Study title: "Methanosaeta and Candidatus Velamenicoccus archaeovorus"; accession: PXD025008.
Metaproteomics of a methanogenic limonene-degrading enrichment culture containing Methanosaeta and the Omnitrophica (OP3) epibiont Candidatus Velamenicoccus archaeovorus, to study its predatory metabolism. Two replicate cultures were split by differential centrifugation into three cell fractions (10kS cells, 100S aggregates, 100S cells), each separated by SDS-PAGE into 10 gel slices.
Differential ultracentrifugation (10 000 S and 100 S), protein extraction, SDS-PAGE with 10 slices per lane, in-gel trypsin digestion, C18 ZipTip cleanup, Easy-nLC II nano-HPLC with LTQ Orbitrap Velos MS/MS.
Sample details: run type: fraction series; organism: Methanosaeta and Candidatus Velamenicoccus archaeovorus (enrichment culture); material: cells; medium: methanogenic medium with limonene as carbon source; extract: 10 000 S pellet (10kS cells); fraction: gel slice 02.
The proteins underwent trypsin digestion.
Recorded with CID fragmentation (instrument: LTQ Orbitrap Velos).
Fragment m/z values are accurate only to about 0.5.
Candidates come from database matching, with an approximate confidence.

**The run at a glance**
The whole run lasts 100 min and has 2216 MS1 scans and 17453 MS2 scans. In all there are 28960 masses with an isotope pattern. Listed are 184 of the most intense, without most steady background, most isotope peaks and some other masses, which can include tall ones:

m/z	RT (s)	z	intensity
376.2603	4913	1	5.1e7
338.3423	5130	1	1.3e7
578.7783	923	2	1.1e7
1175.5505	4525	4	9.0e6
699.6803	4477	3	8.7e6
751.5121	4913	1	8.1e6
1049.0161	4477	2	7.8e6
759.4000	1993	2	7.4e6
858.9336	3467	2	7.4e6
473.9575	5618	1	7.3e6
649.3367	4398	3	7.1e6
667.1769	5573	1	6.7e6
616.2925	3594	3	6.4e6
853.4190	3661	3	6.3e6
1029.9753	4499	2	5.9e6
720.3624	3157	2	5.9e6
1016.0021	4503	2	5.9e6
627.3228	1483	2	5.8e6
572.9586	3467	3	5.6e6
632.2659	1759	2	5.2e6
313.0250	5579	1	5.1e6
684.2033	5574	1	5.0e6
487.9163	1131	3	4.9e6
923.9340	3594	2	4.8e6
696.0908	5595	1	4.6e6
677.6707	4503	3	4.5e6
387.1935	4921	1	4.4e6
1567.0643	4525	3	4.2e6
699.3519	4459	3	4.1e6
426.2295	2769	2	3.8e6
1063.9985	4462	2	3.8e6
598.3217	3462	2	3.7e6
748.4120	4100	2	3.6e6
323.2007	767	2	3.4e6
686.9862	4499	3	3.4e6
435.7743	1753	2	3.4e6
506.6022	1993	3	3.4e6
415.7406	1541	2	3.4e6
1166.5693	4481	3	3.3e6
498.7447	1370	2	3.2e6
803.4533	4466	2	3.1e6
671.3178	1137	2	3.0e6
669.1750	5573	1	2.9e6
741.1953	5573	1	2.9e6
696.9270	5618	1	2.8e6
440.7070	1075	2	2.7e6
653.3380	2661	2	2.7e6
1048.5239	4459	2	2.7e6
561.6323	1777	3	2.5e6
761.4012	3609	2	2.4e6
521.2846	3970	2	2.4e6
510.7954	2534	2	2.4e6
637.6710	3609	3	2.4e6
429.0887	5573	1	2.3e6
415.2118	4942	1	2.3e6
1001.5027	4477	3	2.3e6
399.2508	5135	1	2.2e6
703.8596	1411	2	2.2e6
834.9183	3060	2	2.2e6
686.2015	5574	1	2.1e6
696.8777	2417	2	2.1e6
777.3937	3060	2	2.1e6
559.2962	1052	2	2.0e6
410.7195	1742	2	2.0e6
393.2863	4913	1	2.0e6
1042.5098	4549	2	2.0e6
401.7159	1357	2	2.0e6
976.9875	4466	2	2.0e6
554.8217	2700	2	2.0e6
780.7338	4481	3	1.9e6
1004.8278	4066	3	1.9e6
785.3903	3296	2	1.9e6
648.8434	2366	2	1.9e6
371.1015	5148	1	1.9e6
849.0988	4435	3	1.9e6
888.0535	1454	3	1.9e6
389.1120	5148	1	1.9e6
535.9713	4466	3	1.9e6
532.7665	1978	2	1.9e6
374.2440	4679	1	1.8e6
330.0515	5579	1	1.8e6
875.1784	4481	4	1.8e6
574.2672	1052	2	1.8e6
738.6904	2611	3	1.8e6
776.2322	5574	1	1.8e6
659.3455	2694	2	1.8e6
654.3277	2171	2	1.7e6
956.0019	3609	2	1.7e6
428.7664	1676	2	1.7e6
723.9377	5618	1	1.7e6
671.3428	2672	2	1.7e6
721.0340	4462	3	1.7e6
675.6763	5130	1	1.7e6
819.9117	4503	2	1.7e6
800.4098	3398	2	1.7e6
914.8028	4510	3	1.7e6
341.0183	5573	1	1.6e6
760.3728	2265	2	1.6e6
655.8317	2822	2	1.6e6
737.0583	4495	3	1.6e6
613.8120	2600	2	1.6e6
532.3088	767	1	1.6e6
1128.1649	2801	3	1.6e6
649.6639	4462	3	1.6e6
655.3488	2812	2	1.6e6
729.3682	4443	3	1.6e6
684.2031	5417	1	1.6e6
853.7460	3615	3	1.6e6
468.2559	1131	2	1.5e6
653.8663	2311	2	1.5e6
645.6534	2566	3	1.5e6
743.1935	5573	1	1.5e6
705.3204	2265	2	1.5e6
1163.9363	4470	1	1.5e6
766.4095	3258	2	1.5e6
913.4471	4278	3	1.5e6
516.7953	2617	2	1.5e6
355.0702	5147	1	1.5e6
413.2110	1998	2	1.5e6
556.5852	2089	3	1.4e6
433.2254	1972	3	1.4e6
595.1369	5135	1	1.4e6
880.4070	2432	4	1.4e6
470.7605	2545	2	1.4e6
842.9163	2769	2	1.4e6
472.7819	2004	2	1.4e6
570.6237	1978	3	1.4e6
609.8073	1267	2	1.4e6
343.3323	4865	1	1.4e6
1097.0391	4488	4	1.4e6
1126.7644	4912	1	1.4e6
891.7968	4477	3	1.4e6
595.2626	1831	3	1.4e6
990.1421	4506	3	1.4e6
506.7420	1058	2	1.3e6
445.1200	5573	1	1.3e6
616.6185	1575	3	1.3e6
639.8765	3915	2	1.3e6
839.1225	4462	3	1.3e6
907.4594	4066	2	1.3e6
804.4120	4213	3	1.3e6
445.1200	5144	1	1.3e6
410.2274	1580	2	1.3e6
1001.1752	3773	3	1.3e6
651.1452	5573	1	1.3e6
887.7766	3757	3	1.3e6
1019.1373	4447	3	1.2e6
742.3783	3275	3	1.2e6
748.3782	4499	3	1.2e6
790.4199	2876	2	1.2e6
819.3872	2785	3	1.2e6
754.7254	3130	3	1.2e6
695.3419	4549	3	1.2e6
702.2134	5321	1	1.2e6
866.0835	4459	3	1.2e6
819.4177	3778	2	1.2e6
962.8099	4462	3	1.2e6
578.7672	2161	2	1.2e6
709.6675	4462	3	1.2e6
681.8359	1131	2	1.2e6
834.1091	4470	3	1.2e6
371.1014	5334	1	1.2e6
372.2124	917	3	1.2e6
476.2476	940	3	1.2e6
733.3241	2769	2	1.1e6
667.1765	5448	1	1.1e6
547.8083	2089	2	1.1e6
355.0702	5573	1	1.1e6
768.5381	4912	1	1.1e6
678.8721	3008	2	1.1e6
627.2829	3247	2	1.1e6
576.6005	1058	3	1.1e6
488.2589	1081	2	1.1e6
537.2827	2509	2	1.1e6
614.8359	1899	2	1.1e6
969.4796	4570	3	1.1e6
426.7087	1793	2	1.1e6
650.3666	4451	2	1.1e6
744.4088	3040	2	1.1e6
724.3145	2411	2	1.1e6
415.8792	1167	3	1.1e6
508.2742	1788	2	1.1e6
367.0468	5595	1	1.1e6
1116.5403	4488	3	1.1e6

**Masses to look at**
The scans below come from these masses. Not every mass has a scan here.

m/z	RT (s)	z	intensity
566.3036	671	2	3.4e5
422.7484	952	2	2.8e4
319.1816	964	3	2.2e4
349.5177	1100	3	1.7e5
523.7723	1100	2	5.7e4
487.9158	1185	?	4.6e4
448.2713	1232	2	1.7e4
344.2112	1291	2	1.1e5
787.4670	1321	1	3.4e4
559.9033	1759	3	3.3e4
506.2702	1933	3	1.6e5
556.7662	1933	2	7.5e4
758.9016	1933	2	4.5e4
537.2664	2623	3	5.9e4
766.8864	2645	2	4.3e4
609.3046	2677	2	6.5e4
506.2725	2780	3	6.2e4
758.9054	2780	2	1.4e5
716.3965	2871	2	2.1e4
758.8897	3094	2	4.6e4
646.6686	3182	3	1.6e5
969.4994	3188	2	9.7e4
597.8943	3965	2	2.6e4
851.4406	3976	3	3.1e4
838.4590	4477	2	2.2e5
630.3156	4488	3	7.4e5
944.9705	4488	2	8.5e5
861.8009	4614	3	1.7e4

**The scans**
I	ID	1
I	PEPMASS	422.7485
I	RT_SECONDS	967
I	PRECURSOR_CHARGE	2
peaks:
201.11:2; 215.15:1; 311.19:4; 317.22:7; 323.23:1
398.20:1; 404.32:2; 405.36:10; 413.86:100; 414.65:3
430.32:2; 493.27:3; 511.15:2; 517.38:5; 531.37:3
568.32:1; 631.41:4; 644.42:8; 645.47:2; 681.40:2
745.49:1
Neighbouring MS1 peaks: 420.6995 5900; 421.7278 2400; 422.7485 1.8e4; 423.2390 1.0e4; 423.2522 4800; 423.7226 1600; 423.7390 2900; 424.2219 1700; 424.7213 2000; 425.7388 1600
Best hit: QAQSLGIK
Confidence: strong, 95%
Annotation: 413.86 (precursor-H2O++); 317.22 (y3); 517.38 (y5); 311.19 (b3-NH3)

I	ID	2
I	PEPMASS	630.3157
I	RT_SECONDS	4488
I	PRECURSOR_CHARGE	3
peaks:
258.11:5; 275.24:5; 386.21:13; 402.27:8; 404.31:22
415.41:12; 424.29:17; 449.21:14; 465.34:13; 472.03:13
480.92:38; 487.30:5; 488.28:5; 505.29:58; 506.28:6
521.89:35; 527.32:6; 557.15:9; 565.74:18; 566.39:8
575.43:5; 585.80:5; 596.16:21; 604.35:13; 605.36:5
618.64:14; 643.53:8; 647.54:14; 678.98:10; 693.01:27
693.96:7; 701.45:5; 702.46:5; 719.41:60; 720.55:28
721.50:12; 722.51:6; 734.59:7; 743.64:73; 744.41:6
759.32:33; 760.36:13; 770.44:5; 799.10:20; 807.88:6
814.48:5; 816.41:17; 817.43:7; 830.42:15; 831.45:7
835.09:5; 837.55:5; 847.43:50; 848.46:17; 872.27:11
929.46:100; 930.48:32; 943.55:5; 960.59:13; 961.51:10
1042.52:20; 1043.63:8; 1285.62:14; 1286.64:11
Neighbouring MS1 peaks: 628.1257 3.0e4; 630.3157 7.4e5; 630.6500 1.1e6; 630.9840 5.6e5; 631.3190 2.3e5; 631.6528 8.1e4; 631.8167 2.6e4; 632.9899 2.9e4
Best hit: YGEVFYGIIQDVTEQK
Confidence: very strong, 99%
Annotation: 929.46 (b8); 743.64 (b13++); 719.41 (y6); 505.29 (y4); 847.43 (y7); 480.92 (y8++); 521.89 (b9++); 759.32 (b6); 930.48 (b8 isotope); 720.55 (y6 isotope); 693.01 (b12++); 404.31 (y3); 596.16 (b5); 1042.52 (b9); 799.10 (b14-H2O++); 565.74 (y10++); 816.41 (b7); 848.46 (y7 isotope); 424.29 (y7++); 830.42 (y7-NH3); 647.54 (y11++); 449.21 (b4); 1285.62 (b11); 386.21 (y3-H2O); 465.34 (b8++); 604.35 (y5); 760.36 (b6 isotope); 960.59 (y8); 872.27 (b15++); 1286.64 (b11 isotope); 1043.63 (b9 isotope); 643.53 (b11++); 817.43 (b7 isotope); 734.59 (b13-H2O++); 831.45 (y7-NH3 isotope); 506.28 (y4 isotope); 807.88 (b14++); 701.45 (y6-H2O); 275.24 (y2); 835.09 (y14++); 488.28 (y4-NH3); 585.80 (b10++); 770.44 (y13++); 487.30 (y4-H2O); 943.55 (y8-NH3); 258.11 (y2-NH3); 605.36 (y5 isotope)

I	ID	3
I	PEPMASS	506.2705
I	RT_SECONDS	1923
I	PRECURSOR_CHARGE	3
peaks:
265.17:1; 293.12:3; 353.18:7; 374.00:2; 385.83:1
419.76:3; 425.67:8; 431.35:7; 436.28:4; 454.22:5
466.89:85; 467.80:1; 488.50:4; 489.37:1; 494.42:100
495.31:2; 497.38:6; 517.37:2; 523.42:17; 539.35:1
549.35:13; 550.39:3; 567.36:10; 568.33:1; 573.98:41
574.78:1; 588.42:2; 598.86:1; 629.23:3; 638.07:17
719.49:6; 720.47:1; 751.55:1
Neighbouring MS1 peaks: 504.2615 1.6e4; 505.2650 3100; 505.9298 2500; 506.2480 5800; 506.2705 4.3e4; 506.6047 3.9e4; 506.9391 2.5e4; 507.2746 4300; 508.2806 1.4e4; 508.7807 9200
Best hit: ELQTIADSADAVKR
Confidence: very strong, 99%
Annotation: 466.89 (y9++); 573.98 (y11++); 523.42 (y10++); 638.07 (y12++); 549.35 (b11-H2O++); 567.36 (b5-H2O); 425.67 (y12+++); 353.18 (b3-H2O); 431.35 (y8++); 454.22 (b4-H2O); 374.00 (y7++); 568.33 (b5-H2O isotope)

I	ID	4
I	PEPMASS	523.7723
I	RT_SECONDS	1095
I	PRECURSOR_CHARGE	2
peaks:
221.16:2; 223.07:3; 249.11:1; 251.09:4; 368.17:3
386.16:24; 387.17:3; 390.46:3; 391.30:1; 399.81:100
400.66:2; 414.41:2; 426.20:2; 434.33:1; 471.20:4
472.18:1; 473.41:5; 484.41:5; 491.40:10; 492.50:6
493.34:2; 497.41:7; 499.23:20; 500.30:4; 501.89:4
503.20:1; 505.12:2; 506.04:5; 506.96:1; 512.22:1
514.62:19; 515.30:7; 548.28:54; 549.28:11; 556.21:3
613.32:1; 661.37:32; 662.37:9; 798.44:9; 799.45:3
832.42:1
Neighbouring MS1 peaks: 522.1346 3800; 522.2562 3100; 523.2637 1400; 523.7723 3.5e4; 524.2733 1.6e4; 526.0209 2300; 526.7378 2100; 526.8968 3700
Best hit: TFHIGGTASR
Confidence: very strong, 99%
Annotation: 399.81 (y8++); 548.28 (y6); 661.37 (y7); 386.16 (b3); 499.23 (b4); 514.62 (precursor-H2O++); 549.28 (y6 isotope); 491.40 (y5); 798.44 (y8); 662.37 (y7 isotope); 500.30 (b4 isotope); 471.20 (a4); 556.21 (b5); 387.17 (b3 isotope); 368.17 (b3-H2O); 799.45 (y8 isotope); 221.16 (a2); 613.32 (b6); 249.11 (b2)

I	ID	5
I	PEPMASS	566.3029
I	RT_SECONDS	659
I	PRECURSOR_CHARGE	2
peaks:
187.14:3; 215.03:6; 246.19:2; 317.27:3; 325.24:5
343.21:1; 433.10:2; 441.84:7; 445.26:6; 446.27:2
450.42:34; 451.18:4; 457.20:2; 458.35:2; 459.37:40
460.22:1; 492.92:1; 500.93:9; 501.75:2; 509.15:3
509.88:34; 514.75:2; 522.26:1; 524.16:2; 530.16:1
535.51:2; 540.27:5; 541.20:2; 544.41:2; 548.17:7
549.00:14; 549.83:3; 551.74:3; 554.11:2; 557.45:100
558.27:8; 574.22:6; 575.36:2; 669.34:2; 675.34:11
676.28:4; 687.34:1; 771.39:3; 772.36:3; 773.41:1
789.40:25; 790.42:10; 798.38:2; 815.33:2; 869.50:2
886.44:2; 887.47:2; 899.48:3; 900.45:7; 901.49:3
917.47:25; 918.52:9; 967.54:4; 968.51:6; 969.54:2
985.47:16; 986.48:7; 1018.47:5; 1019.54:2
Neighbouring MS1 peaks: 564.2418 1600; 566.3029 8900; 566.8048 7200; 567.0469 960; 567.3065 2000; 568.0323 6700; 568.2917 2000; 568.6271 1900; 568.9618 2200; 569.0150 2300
Best hit: ITQNTEQAVK
Confidence: very strong, 99%
Annotation: 557.45 (precursor-H2O++); 459.37 (y8++); 509.88 (y9++); 450.42 (y8-H2O++); 789.40 (y7); 917.47 (y8); 985.47 (b9); 675.34 (y6); 790.42 (y7 isotope); 918.52 (y8 isotope); 500.93 (y9-H2O++); 986.48 (b9 isotope); 900.45 (y8-NH3); 445.26 (y4); 574.22 (y5); 968.51 (b9-NH3); 215.03 (b2); 540.27 (b5-H2O); 325.24 (b3-H2O); 1018.47 (y9); 967.54 (b9-H2O); 676.28 (y6 isotope); 317.27 (y3); 771.39 (y7-H2O); 899.48 (y8-H2O); 187.14 (a2); 901.49 (y8-NH3 isotope); 886.44 (b8); 457.20 (b4); 246.19 (y2); 669.34 (b6-H2O); 815.33 (b7); 575.36 (y5 isotope); 446.27 (y4 isotope); 887.47 (b8 isotope); 969.54 (b9-NH3 isotope); 1019.54 (y9 isotope); 687.34 (b6)

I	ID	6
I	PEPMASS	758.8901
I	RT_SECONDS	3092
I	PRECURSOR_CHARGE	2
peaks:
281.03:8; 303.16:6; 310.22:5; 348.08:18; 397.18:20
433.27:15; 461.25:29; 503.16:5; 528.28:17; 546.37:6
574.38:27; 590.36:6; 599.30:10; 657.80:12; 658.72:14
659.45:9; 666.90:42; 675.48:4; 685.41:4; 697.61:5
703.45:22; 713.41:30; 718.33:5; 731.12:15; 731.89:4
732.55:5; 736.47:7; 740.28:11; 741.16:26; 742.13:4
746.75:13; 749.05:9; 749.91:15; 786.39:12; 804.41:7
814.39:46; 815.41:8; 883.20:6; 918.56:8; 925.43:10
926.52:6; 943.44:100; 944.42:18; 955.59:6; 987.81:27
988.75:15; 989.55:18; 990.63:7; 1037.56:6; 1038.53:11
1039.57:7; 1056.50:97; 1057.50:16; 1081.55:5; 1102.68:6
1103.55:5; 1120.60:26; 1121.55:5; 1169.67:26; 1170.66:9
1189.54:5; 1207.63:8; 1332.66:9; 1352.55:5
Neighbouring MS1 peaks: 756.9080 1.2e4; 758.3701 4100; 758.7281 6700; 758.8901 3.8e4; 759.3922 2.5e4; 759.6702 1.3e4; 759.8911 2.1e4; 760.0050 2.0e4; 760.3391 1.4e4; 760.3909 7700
Best hit: IAYILETNAMSYK
Confidence: very strong, 99%
Annotation: 943.44 (y8); 1056.50 (y9); 814.39 (y7); 666.90 (y11++); 713.41 (y6); 461.25 (b4); 574.38 (b5); 1120.60 (b10); 1169.67 (y10); 703.45 (b6); 397.18 (y3); 348.08 (b3 or y6-H2O++); 989.55 (b9); 944.42 (y8 isotope); 528.28 (y4); 1057.50 (y9 isotope); 433.27 (a4); 749.91 (precursor-H2O++); 786.39 (b7-H2O); 657.80 (y11-H2O++); 1038.53 (y9-H2O); 925.43 (y8-H2O); 599.30 (y5); 1170.66 (y10 isotope); 1332.66 (y11); 815.41 (y7 isotope); 1207.63 (b11); 918.56 (b8); 990.63 (b9 isotope); 804.41 (b7); 1102.68 (b10-H2O); 546.37 (a5); 926.52 (y8-H2O isotope); 310.22 (y2); 1121.55 (b10 isotope); 1189.54 (b11-H2O); 685.41 (b6-H2O); 675.48 (a6)

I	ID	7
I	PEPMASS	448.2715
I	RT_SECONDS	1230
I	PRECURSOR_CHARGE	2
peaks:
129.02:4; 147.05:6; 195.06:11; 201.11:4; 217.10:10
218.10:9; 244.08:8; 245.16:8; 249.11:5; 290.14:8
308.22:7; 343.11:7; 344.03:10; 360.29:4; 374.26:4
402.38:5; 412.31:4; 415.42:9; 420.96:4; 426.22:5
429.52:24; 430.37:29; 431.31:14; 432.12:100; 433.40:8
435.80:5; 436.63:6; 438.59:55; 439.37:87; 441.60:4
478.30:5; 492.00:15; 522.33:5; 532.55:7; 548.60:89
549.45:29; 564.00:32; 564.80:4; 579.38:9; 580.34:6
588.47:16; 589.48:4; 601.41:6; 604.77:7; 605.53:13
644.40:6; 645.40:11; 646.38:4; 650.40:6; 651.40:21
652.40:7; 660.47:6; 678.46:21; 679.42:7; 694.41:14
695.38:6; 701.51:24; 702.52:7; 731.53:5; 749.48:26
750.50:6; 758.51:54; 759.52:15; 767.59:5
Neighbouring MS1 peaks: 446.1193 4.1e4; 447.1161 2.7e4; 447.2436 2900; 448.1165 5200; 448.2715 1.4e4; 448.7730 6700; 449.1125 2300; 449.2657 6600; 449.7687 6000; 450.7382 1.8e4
Best hit: HGLTLGVAK
Confidence: very strong, 99%
Annotation: 439.37 (precursor-H2O++); 758.51 (y8); 749.48 (b8); 701.51 (y7); 678.46 (b7); 588.47 (y6); 759.52 (y8 isotope); 195.06 (b2); 579.38 (b6); 679.42 (b7 isotope); 702.52 (y7 isotope); 308.22 (b3); 660.47 (b7-H2O); 750.50 (b8 isotope); 650.40 (a7); 522.33 (b5); 731.53 (b8-H2O); 374.26 (y4); 589.48 (y6 isotope)

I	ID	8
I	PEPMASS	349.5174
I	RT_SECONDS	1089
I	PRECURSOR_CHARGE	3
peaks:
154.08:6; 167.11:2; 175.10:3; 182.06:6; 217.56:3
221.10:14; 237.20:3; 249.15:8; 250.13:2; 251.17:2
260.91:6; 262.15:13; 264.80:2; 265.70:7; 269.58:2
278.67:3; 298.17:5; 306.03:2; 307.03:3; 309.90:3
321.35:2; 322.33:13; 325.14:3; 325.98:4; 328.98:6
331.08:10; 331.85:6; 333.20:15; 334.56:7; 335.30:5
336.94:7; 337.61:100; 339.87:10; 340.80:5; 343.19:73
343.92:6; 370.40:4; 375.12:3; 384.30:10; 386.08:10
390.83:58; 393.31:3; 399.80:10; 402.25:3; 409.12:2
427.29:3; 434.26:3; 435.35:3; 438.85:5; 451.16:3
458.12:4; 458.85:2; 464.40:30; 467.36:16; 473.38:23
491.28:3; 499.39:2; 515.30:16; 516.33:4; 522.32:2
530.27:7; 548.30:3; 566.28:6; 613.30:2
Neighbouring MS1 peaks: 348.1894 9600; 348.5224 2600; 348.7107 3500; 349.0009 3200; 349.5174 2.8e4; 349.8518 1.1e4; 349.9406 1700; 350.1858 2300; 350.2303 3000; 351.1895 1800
The same neutral mass as scan 4, at another charge and at about the same time. Recurring here: scan 4's b2, b3, b4, b6, y5, y6 and y8++.
Best hit: TFHIGGTASR
Confidence: very strong, 99%
Annotation: 390.83 (y8-H2O++); 464.40 (y9-H2O++); 473.38 (y9++); 333.20 (y3); 221.10 (a2); 262.15 (y2); 322.33 (y7-H2O++); 331.08 (y7++); 384.30 (b8-H2O++); 399.80 (y8++); 386.08 (b3); 249.15 (b2); 175.10 (y1); 434.26 (y4); 491.28 (y5); 548.30 (y6); 613.30 (b6); 499.39 (b4)

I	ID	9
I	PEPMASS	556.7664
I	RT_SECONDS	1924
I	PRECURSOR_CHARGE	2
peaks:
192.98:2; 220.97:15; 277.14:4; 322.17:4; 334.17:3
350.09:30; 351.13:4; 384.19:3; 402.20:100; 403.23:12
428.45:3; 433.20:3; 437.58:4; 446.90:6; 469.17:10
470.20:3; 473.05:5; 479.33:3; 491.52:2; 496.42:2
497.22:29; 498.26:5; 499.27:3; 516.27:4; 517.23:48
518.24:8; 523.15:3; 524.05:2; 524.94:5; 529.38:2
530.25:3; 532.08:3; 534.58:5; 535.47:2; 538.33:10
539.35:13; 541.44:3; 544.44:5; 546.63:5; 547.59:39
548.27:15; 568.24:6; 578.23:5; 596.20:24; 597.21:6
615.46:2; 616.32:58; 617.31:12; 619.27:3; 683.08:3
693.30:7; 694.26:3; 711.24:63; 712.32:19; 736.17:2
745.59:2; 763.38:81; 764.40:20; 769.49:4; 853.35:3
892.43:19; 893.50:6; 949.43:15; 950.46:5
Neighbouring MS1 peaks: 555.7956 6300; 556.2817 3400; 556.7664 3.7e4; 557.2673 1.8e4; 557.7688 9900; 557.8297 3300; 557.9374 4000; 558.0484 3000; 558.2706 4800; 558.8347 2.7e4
Best hit: YGEFVDPGTK
Confidence: very strong, 99%
Annotation: 402.20 (y4); 763.38 (y7); 711.24 (b6); 616.32 (y6); 517.23 (y5); 547.59 (precursor-H2O++); 350.09 (b3); 497.22 (b4); 596.20 (b5); 764.40 (y7 isotope); 892.43 (y8); 712.32 (b6 isotope); 220.97 (b2); 949.43 (y9); 617.31 (y6 isotope); 403.23 (y4 isotope); 469.17 (a4); 518.24 (y5 isotope); 693.30 (b6-H2O); 893.50 (y8 isotope); 597.21 (b5 isotope); 568.24 (a5); 498.26 (b4 isotope); 950.46 (y9 isotope); 578.23 (b5-H2O); 351.13 (b3 isotope); 322.17 (a3); 384.19 (y4-H2O); 694.26 (b6-H2O isotope); 192.98 (a2)

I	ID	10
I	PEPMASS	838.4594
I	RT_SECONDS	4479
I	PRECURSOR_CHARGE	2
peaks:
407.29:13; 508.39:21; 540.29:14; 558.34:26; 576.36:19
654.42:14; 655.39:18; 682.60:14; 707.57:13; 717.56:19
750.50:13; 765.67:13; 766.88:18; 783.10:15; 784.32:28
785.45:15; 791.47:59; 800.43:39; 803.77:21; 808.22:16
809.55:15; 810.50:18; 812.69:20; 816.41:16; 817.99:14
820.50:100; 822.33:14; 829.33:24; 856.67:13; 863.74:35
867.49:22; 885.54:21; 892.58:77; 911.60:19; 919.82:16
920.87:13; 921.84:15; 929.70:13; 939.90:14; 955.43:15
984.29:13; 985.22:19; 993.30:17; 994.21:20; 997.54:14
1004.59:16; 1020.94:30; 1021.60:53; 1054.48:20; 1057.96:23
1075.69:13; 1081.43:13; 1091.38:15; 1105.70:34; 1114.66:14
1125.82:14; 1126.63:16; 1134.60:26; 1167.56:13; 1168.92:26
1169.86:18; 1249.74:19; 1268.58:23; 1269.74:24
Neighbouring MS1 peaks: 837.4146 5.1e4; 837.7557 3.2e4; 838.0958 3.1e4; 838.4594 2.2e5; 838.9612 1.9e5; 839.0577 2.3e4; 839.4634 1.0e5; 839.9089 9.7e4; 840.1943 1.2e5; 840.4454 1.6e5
Best hit: EILADLETPVSTFLK
Confidence: very strong, 99%
Annotation: 892.58 (y8); 791.47 (y7); 1021.60 (y9); 1134.60 (y10); 1269.74 (b12); 867.49 (b8-H2O); 885.54 (b8); 508.39 (y4); 717.56 (y13++); 1249.74 (y11); 655.39 (b6); 1004.59 (y9-NH3); 407.29 (y3)

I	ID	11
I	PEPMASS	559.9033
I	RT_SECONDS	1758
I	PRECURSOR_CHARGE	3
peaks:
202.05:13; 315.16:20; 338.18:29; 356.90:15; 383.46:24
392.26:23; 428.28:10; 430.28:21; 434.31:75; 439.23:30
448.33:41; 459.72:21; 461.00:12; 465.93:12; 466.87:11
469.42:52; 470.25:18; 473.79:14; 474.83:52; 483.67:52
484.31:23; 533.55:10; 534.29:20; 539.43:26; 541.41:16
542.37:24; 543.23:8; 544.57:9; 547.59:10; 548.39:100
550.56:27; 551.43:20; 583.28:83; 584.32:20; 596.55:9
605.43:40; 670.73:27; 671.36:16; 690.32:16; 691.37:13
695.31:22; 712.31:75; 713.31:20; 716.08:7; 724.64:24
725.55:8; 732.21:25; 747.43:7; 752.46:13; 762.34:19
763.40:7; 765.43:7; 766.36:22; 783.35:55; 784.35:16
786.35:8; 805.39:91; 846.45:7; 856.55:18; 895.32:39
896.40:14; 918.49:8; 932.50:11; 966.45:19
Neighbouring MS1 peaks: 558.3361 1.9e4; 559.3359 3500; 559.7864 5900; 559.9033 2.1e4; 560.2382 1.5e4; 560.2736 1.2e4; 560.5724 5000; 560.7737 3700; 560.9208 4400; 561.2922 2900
Best hit: TSGHADYYAENMYR
Confidence: very strong, 99%
Annotation: 548.39 (b10++); 583.28 (y4); 712.31 (y5); 783.35 (y6); 469.42 (y3); 483.67 (b9++); 474.83 (b9-H2O++); 448.33 (b8++); 605.43 (b11++); 895.32 (b8); 439.23 (b8-H2O++); 338.18 (y2); 670.73 (b12++); 539.43 (b10-H2O++); 732.21 (b7); 392.26 (y6++); 695.31 (y5-NH3); 766.36 (y6-NH3); 713.31 (y5 isotope); 584.32 (y4 isotope); 966.45 (b9); 470.25 (y3 isotope); 784.35 (y6 isotope); 356.90 (y5++); 896.40 (b8 isotope); 473.79 (y7++); 752.46 (b13++); 765.43 (y6-H2O)

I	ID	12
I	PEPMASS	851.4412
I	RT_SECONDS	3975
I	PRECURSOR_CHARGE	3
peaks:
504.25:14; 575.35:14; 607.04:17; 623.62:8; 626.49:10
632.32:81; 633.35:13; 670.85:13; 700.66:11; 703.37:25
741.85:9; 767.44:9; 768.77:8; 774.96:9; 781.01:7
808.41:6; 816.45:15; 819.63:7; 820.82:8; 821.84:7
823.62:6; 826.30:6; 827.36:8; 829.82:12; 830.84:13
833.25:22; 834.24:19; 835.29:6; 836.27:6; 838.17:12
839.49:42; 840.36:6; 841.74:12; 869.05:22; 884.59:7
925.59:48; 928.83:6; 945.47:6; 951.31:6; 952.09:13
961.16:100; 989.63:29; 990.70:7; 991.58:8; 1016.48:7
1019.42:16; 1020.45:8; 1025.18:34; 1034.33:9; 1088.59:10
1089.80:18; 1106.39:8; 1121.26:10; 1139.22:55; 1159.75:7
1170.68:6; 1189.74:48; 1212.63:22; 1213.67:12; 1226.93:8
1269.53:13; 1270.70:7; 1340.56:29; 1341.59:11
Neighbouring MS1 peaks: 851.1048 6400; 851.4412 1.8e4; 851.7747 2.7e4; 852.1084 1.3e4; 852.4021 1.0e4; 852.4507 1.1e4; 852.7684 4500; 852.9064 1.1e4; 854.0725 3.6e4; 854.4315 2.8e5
Best hit: VIVC(+71.04)SPSYVSYAPVAELAGAEVTR
Confidence: very strong, 99%
Annotation: 961.16 (b18++); 632.32 (y6); 1139.22 (b22++); 1189.74 (b23++); 925.59 (b17++); 1025.18 (b20++); 1340.56 (b12); 989.63 (b19++); 703.37 (y7); 1212.63 (y12); 869.05 (b16++); 1089.80 (b21++); 607.04 (y12++); 1019.42 (b9); 816.45 (y8); 504.25 (y4); 575.35 (y5); 952.09 (b18-H2O++); 670.85 (b12++); 1269.53 (b11); 633.35 (y6 isotope); 1213.67 (y12 isotope); 1341.59 (b12 isotope); 1121.26 (y21++); 1088.59 (b10-H2O); 1034.33 (y20++); 767.44 (y15++); 1020.45 (b9 isotope); 1106.39 (b10); 1016.48 (y10); 1270.70 (b11 isotope); 945.47 (y9); 1170.68 (y22++)

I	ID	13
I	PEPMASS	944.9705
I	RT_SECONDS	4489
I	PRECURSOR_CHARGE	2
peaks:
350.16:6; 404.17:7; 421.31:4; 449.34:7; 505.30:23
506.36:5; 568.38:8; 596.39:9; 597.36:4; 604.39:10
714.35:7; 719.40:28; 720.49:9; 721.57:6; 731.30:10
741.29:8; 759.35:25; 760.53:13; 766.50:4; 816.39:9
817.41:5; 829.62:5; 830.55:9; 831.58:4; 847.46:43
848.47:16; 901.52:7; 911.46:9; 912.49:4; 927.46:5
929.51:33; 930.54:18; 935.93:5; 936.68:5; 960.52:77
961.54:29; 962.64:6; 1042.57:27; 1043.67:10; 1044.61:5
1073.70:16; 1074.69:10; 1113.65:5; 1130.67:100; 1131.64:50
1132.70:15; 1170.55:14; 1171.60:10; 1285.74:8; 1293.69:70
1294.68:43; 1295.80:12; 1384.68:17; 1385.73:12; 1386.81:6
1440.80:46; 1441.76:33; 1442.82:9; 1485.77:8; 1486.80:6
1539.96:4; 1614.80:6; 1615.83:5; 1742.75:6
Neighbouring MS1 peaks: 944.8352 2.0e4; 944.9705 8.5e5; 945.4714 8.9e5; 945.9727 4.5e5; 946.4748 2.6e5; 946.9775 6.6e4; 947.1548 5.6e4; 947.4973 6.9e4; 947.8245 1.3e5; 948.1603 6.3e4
The same neutral mass as scan 2, in a different charge state and at about the same time. Shared peaks include that scan's b9, b11, y3, y4, y5, y6, y7 and y8.
Best hit: YGEVFYGIIQDVTEQK
Confidence: very strong, 99%
Annotation: 1130.67 (y10); 960.52 (y8); 1293.69 (y11); 1131.64 (y10 isotope); 1440.80 (y12); 847.46 (y7); 1294.68 (y11 isotope); 929.51 (b8); 1441.76 (y12 isotope); 961.54 (y8 isotope); 719.40 (y6); 1042.57 (b9); 759.35 (b6); 505.30 (y4); 930.54 (b8 isotope); 1384.68 (b12); 1073.70 (y9); 848.47 (y7 isotope); 1170.55 (b10); 760.53 (b6 isotope); 1385.73 (b12 isotope); 1171.60 (b10 isotope); 1074.69 (y9 isotope); 1043.67 (b9 isotope); 604.39 (y5); 731.30 (a6); 720.49 (y6 isotope); 596.39 (b5); 816.39 (b7); 911.46 (b8-H2O); 741.29 (b6-H2O); 568.38 (a5); 1485.77 (b13); 1285.74 (b11); 404.17 (y3); 901.52 (a8); 449.34 (b4); 1614.80 (b14); 1486.80 (b13 isotope); 350.16 (b3); 1742.75 (b15); 1615.83 (b14 isotope); 506.36 (y4 isotope); 817.41 (b7 isotope); 1113.65 (y10-NH3); 935.93 (precursor-H2O++); 421.31 (a4); 597.36 (b5 isotope); 1539.96 (y13)

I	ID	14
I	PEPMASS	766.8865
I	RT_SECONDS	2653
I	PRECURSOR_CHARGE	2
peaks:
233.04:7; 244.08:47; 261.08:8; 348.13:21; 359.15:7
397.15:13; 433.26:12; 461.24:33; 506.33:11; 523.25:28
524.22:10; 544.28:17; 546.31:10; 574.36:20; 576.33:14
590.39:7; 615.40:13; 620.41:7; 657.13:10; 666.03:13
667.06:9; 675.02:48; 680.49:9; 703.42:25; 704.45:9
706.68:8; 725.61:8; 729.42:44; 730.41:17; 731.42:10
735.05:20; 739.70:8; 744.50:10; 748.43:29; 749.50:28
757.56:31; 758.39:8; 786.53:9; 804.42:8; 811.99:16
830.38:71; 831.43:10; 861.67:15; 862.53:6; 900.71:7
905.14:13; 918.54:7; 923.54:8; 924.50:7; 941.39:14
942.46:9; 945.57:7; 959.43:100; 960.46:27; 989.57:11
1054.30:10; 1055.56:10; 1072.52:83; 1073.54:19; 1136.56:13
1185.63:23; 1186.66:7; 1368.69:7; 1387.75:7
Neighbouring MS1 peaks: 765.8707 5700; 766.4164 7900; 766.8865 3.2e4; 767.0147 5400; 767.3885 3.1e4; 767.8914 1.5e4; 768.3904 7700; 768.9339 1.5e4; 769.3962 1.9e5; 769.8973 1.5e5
Against scan 6, this peptide measures about 15.99 Da heavier. Shared peaks include scan 6's b4, b5, b6, b7, b8, b9 and y3. Shifted by that mass: scan 6's b10 to 1136.56, y4 to 544.28, y5 to 615.40, y6 to 729.42, y7 to 830.38.
Best hit: IAYILETNAM(+15.99)SYK
Confidence: very strong, 99%
Annotation: 959.43 (y8); 1072.52 (y9); 830.38 (y7); 675.02 (y11++); 729.42 (y6); 461.24 (b4); 757.56 (precursor-H2O++); 960.46 (y8 isotope); 703.42 (b6); 1185.63 (y10); 348.13 (b3); 574.36 (b5); 1073.54 (y9 isotope); 730.41 (y6 isotope); 544.28 (y4); 941.39 (y8-H2O); 666.03 (y11-H2O++); 1136.56 (b10); 615.40 (y5); 397.15 (y3); 433.26 (a4); 989.57 (b9); 831.43 (y7 isotope); 1055.56 (y9-NH3); 546.31 (a5); 942.46 (y8-H2O isotope); 786.53 (b7-H2O); 704.45 (b6 isotope); 804.42 (b7); 918.54 (b8); 1368.69 (b12-H2O); 1186.66 (y10 isotope)

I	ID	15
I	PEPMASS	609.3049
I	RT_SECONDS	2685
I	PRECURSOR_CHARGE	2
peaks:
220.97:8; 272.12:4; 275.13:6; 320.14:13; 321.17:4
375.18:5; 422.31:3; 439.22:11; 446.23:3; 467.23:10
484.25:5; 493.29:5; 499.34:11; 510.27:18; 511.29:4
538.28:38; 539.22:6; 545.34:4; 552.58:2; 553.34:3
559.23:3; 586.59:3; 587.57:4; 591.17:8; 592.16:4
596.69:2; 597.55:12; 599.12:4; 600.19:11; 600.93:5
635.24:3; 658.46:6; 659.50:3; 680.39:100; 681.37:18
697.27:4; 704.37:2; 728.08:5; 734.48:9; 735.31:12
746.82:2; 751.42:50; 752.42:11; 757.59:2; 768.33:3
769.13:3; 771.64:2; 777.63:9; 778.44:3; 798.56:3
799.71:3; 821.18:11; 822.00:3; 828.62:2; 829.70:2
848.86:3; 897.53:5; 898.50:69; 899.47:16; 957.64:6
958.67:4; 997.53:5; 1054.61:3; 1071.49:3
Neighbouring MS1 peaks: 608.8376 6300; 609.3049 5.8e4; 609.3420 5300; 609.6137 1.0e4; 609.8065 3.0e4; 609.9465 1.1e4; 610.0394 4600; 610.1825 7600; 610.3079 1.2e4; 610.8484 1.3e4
Best hit: YGVFAPVYC(+71.04)K
Confidence: very strong, 99%
Annotation: 680.39 (y5); 898.50 (y7); 751.42 (y6); 538.28 (b5); 681.37 (y5 isotope); 510.27 (a5); 899.47 (y7 isotope); 320.14 (b3); 600.19 (precursor-H2O++); 439.22 (a4); 499.34 (y8++); 752.42 (y6 isotope); 467.23 (b4); 734.48 (b7); 220.97 (b2); 539.22 (b5 isotope); 997.53 (y8); 484.25 (y3); 897.53 (b8); 321.17 (y2); 1071.49 (b9); 1054.61 (y9); 635.24 (b6)

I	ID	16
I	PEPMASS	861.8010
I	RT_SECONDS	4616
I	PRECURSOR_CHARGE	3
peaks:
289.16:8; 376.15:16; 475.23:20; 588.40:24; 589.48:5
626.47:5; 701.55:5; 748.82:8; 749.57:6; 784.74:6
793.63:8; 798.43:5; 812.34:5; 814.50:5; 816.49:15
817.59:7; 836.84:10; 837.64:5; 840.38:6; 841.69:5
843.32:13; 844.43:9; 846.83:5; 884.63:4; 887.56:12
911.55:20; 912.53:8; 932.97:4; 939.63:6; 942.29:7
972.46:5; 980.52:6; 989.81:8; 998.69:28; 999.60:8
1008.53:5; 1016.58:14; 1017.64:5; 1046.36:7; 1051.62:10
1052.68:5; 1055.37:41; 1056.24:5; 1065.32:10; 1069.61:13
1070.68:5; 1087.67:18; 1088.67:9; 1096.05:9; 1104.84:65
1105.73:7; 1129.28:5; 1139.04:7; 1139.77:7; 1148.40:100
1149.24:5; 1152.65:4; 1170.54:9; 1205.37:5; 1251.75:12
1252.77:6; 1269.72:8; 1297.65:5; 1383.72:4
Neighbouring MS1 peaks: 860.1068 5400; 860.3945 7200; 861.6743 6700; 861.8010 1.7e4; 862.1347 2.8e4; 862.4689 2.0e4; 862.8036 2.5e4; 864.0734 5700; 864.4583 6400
Best hit: ILDIIEDVSATVNIAEADIIVSGGR
Confidence: very strong, 99%
Annotation: 1148.40 (b22++); 1104.84 (b21++); 1055.37 (b20++); 998.69 (b19++ or b9); 588.40 (y6); 475.23 (y5); 911.55 (b8); 1087.67 (y11); 376.15 (y4); 816.49 (y8); 1016.58 (y10); 1069.61 (b10); 887.56 (y9); 1251.75 (b12-H2O); 1051.62 (b10-H2O); 836.84 (y17++); 1065.32 (y21++); 1088.67 (y11 isotope); 912.53 (b8 isotope); 793.63 (y16++); 748.82 (b14++ or y15-H2O++); 1269.72 (b12); 289.16 (y3); 817.59 (y8 isotope); 980.52 (b9-H2O); 1252.77 (b12-H2O isotope); 1008.53 (y20++); 1017.64 (y10 isotope); 798.43 (y8-H2O); 812.34 (b7); 1205.37 (b24++); 1052.68 (b10-H2O isotope); 701.55 (y7); 626.47 (b12-H2O++); 589.48 (y6 isotope); 932.97 (b18-H2O++); 1383.72 (b13); 884.63 (b17++); 1152.65 (b11-H2O)

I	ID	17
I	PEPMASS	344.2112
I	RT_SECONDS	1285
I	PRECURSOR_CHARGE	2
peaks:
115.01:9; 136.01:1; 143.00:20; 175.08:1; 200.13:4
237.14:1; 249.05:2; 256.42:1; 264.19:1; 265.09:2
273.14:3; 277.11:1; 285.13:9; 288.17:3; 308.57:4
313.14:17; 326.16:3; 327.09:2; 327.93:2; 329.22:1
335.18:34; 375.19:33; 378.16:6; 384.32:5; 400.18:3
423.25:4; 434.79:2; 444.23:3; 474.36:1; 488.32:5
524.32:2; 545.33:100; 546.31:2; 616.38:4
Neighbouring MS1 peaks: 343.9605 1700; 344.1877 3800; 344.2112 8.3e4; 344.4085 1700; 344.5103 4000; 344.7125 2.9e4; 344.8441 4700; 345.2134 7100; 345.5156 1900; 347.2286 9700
Best hit: GAALISR
Confidence: strong, 85%
Runners-up: something unlisted, very weak, 15%
Annotation: 335.18 (precursor-H2O++); 375.19 (y3); 313.14 (b4); 285.13 (a4); 488.32 (y4); 200.13 (b3)

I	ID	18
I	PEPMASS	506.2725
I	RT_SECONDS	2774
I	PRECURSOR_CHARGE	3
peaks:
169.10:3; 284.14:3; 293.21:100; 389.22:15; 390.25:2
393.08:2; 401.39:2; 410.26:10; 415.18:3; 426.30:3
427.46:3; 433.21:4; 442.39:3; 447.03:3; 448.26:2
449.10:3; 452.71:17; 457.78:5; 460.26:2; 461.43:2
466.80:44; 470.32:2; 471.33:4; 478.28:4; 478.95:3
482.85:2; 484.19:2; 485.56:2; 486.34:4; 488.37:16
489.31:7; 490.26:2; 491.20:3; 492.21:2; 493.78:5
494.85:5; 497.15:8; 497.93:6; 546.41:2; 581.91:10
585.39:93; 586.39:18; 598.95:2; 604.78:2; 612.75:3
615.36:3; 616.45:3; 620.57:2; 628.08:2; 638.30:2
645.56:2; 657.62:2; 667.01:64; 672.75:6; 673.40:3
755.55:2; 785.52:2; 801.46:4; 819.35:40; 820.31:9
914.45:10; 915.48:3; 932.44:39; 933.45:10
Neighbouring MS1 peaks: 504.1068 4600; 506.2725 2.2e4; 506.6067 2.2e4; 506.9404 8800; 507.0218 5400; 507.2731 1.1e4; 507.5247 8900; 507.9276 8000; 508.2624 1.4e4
Best hit: ATLEAM(+15.99)EGLPVTIR
Confidence: very strong, 99%
Annotation: 293.21 (y5++); 585.39 (y5); 466.80 (b9++); 819.35 (b8); 932.44 (b9); 586.39 (y5 isotope); 488.37 (y4); 389.22 (y3); 933.45 (b9 isotope); 914.45 (b9-H2O); 410.26 (b8++); 820.31 (b8 isotope); 489.31 (y4 isotope); 486.34 (b5); 471.33 (y4-NH3); 415.18 (b4); 915.48 (b9-H2O isotope); 470.32 (y4-H2O); 390.25 (y3 isotope); 755.55 (y7)

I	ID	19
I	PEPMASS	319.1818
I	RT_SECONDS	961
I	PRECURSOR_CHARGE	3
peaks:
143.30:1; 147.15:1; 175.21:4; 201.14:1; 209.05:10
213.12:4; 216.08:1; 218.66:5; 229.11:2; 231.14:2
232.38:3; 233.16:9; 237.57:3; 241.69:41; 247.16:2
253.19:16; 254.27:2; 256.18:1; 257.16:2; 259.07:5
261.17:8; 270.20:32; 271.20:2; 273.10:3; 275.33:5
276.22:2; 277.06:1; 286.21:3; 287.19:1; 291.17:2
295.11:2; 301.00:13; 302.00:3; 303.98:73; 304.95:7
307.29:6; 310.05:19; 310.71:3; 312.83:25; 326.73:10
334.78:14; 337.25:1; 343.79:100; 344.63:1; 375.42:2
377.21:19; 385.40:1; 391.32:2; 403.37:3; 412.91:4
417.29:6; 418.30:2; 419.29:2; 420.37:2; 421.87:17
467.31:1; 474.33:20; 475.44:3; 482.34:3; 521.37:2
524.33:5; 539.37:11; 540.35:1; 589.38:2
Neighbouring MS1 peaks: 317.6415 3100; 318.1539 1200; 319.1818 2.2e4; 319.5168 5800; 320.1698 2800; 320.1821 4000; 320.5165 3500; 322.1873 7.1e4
Best hit: LRPN(+0.98)GLER
Confidence: very strong, 99%
Annotation: 343.79 (y6++); 241.69 (b4++); 270.20 (b2 or b5++); 474.33 (y4); 421.87 (y7++); 253.19 (b2-NH3); 334.78 (y6-H2O++); 539.37 (b5); 326.73 (b6++); 417.29 (y3); 175.21 (y1); 482.34 (b4); 475.44 (y4 isotope); 589.38 (y5); 418.30 (y3 isotope); 540.35 (b5 isotope)

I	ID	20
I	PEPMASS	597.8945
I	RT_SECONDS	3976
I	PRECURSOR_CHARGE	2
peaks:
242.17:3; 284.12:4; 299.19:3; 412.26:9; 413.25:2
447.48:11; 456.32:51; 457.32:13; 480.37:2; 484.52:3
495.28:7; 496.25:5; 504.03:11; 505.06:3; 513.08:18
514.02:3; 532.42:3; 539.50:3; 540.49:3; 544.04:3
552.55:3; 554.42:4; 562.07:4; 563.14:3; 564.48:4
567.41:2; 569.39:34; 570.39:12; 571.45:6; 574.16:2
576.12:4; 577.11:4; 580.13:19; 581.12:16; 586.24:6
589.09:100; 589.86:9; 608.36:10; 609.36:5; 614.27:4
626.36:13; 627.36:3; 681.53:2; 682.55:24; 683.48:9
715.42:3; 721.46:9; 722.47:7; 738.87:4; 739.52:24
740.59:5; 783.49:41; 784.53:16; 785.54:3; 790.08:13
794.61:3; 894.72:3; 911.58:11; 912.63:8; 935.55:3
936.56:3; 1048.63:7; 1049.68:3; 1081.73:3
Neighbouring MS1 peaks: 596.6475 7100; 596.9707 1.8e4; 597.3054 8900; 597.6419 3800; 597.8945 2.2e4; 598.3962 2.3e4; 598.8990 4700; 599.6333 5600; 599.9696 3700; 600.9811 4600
Best hit: IGLQTLLPVIK
Confidence: very strong, 99%
Annotation: 589.09 (precursor-H2O++); 456.32 (y4); 783.49 (y7); 569.39 (y5); 682.55 (y6); 739.52 (b7); 513.08 (y9++); 784.53 (y7 isotope); 626.36 (b6); 457.32 (y4 isotope); 570.39 (y5 isotope); 447.48 (y8-H2O++); 911.58 (y8); 504.03 (y9-H2O++); 608.36 (b6-H2O); 721.46 (b7-H2O); 412.26 (b4); 683.48 (y6 isotope); 912.63 (y8 isotope); 1048.63 (b10); 495.28 (b5-H2O); 740.59 (b7 isotope); 284.12 (b3); 1049.68 (b10 isotope); 242.17 (y2-H2O); 627.36 (b6 isotope); 935.55 (b9); 1081.73 (y10); 413.25 (b4 isotope)

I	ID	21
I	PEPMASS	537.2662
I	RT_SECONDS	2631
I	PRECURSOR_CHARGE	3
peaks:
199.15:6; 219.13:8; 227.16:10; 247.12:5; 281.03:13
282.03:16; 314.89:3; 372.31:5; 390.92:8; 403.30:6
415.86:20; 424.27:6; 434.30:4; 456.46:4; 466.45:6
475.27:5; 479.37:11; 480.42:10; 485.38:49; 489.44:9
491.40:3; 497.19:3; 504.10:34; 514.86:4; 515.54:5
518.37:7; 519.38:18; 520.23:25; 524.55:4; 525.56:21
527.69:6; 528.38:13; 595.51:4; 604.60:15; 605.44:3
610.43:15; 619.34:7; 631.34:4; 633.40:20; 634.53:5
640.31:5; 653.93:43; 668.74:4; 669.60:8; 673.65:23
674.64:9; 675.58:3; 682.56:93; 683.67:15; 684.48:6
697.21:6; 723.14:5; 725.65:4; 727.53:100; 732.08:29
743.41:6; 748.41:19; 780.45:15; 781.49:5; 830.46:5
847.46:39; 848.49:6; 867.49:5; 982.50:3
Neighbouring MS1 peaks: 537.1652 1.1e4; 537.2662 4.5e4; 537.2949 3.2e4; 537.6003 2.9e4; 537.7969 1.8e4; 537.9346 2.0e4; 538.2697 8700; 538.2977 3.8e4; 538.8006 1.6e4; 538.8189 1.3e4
Best hit: FVRPQDSFDELEK
Confidence: very strong, 99%
Annotation: 682.56 (y11++); 732.08 (y12++); 633.40 (y5); 415.86 (b7++); 780.45 (y6); 610.43 (b5-H2O); 604.60 (y10++); 489.44 (b8++); 390.92 (y6++); 219.13 (a2); 518.37 (y4); 743.41 (b6); 403.30 (b3); 634.53 (y5 isotope); 247.12 (b2); 867.49 (y7); 830.46 (b7); 781.49 (y6 isotope); 434.30 (y7++); 982.50 (y8)

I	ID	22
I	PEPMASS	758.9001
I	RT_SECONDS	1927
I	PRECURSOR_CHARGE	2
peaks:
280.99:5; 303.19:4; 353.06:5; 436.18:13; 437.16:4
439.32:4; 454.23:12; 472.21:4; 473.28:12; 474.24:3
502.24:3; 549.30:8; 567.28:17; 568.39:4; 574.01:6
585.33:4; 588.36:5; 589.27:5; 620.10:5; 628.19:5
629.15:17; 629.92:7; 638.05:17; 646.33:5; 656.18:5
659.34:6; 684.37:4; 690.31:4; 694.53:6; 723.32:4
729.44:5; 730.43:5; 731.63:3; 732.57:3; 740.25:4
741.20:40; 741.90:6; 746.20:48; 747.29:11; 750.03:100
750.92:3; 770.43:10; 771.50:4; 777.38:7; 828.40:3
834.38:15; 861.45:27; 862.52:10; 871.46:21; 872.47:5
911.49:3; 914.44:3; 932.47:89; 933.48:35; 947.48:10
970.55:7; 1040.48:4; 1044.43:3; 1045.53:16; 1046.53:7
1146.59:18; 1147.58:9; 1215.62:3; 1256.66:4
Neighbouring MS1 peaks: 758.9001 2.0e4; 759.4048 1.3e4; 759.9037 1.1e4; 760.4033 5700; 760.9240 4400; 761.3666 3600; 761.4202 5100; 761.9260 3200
Best hit: ELQTIADSADAVKR
Confidence: very strong, 99%
Annotation: 750.03 (precursor-H2O++); 932.47 (y9); 746.20 (y7); 933.48 (y9 isotope); 861.45 (y8); 1146.59 (y11); 638.05 (y12++); 567.28 (b5-H2O); 1045.53 (y10); 473.28 (y4); 454.23 (b4-H2O); 747.29 (y7 isotope); 862.52 (y8 isotope); 1147.58 (y11 isotope); 1046.53 (y10 isotope); 659.34 (y6); 694.53 (y13++); 729.44 (y7-NH3); 588.36 (y5); 353.06 (b3-H2O); 472.21 (b4); 585.33 (b5); 1256.66 (y12-H2O); 303.19 (y2); 914.44 (y9-H2O); 474.24 (y4 isotope); 1044.43 (b10); 911.49 (b9-H2O)

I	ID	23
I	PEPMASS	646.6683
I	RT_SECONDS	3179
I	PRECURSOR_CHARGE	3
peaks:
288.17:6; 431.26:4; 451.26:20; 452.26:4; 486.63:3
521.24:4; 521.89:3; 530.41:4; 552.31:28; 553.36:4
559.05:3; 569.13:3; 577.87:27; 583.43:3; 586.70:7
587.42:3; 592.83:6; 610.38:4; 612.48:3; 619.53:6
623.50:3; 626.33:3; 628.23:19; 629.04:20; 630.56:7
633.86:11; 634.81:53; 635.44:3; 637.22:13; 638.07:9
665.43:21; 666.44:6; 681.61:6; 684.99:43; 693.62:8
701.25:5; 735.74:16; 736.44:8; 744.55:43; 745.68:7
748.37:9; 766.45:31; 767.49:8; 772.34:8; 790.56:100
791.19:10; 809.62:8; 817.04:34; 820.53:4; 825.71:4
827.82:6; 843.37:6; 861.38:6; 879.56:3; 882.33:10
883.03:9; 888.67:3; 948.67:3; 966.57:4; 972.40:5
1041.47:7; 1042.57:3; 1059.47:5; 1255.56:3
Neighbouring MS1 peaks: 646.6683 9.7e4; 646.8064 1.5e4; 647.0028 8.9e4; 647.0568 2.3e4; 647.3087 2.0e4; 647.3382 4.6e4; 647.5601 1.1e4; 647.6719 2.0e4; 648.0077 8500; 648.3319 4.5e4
Best hit: SGGTQQAAAAESLTLTYIR
Confidence: very strong, 99%
Annotation: 744.55 (b16++); 684.99 (b15-H2O++); 817.04 (b17-H2O++); 766.45 (y6); 552.31 (y4); 577.87 (b13-H2O++); 665.43 (y5); 451.26 (y3); 628.23 (b14-H2O++); 637.22 (b14++); 882.33 (b18++); 748.37 (y6-H2O); 693.62 (b15++); 767.49 (y6 isotope); 772.34 (b9); 1041.47 (b12-H2O); 666.44 (y5 isotope); 619.53 (y11++); 843.37 (b10); 288.17 (y2); 701.25 (b8); 972.40 (b11); 1059.47 (b12); 530.41 (b12++); 610.38 (y11-H2O++); 431.26 (b5); 521.24 (b12-H2O++); 966.57 (y8); 452.26 (y3 isotope); 553.36 (y4 isotope); 879.56 (y7); 1042.57 (b12-H2O isotope); 1255.56 (b14-H2O)

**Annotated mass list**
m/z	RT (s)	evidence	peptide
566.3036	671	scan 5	ITQNTEQAVK
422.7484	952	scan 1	QAQSLGIK
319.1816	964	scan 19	LRPN(+0.98)GLER
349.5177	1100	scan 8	TFHIGGTASR
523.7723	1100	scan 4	TFHIGGTASR
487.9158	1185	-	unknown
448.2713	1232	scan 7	HGLTLGVAK
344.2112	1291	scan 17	GAALISR
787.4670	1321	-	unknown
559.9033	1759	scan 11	TSGHADYYAENMYR
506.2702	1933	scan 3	ELQTIADSADAVKR
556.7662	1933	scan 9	YGEFVDPGTK
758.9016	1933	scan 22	ELQTIADSADAVKR
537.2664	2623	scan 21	FVRPQDSFDELEK
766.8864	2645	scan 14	IAYILETNAM(+15.99)SYK
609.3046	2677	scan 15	YGVFAPVYC(+71.04)K
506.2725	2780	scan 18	ATLEAM(+15.99)EGLPVTIR
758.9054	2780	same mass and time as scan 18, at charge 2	ATLEAM(+15.99)EGLPVTIR
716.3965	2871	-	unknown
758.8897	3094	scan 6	IAYILETNAMSYK
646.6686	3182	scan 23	SGGTQQAAAAESLTLTYIR
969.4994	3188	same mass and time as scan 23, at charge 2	SGGTQQAAAAESLTLTYIR
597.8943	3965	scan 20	IGLQTLLPVIK
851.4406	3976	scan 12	VIVC(+71.04)SPSYVSYAPVAELAGAEVTR
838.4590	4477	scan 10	EILADLETPVSTFLK
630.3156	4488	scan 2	YGEVFYGIIQDVTEQK
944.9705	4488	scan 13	YGEVFYGIIQDVTEQK
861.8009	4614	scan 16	ILDIIEDVSATVNIAEADIIVSGGR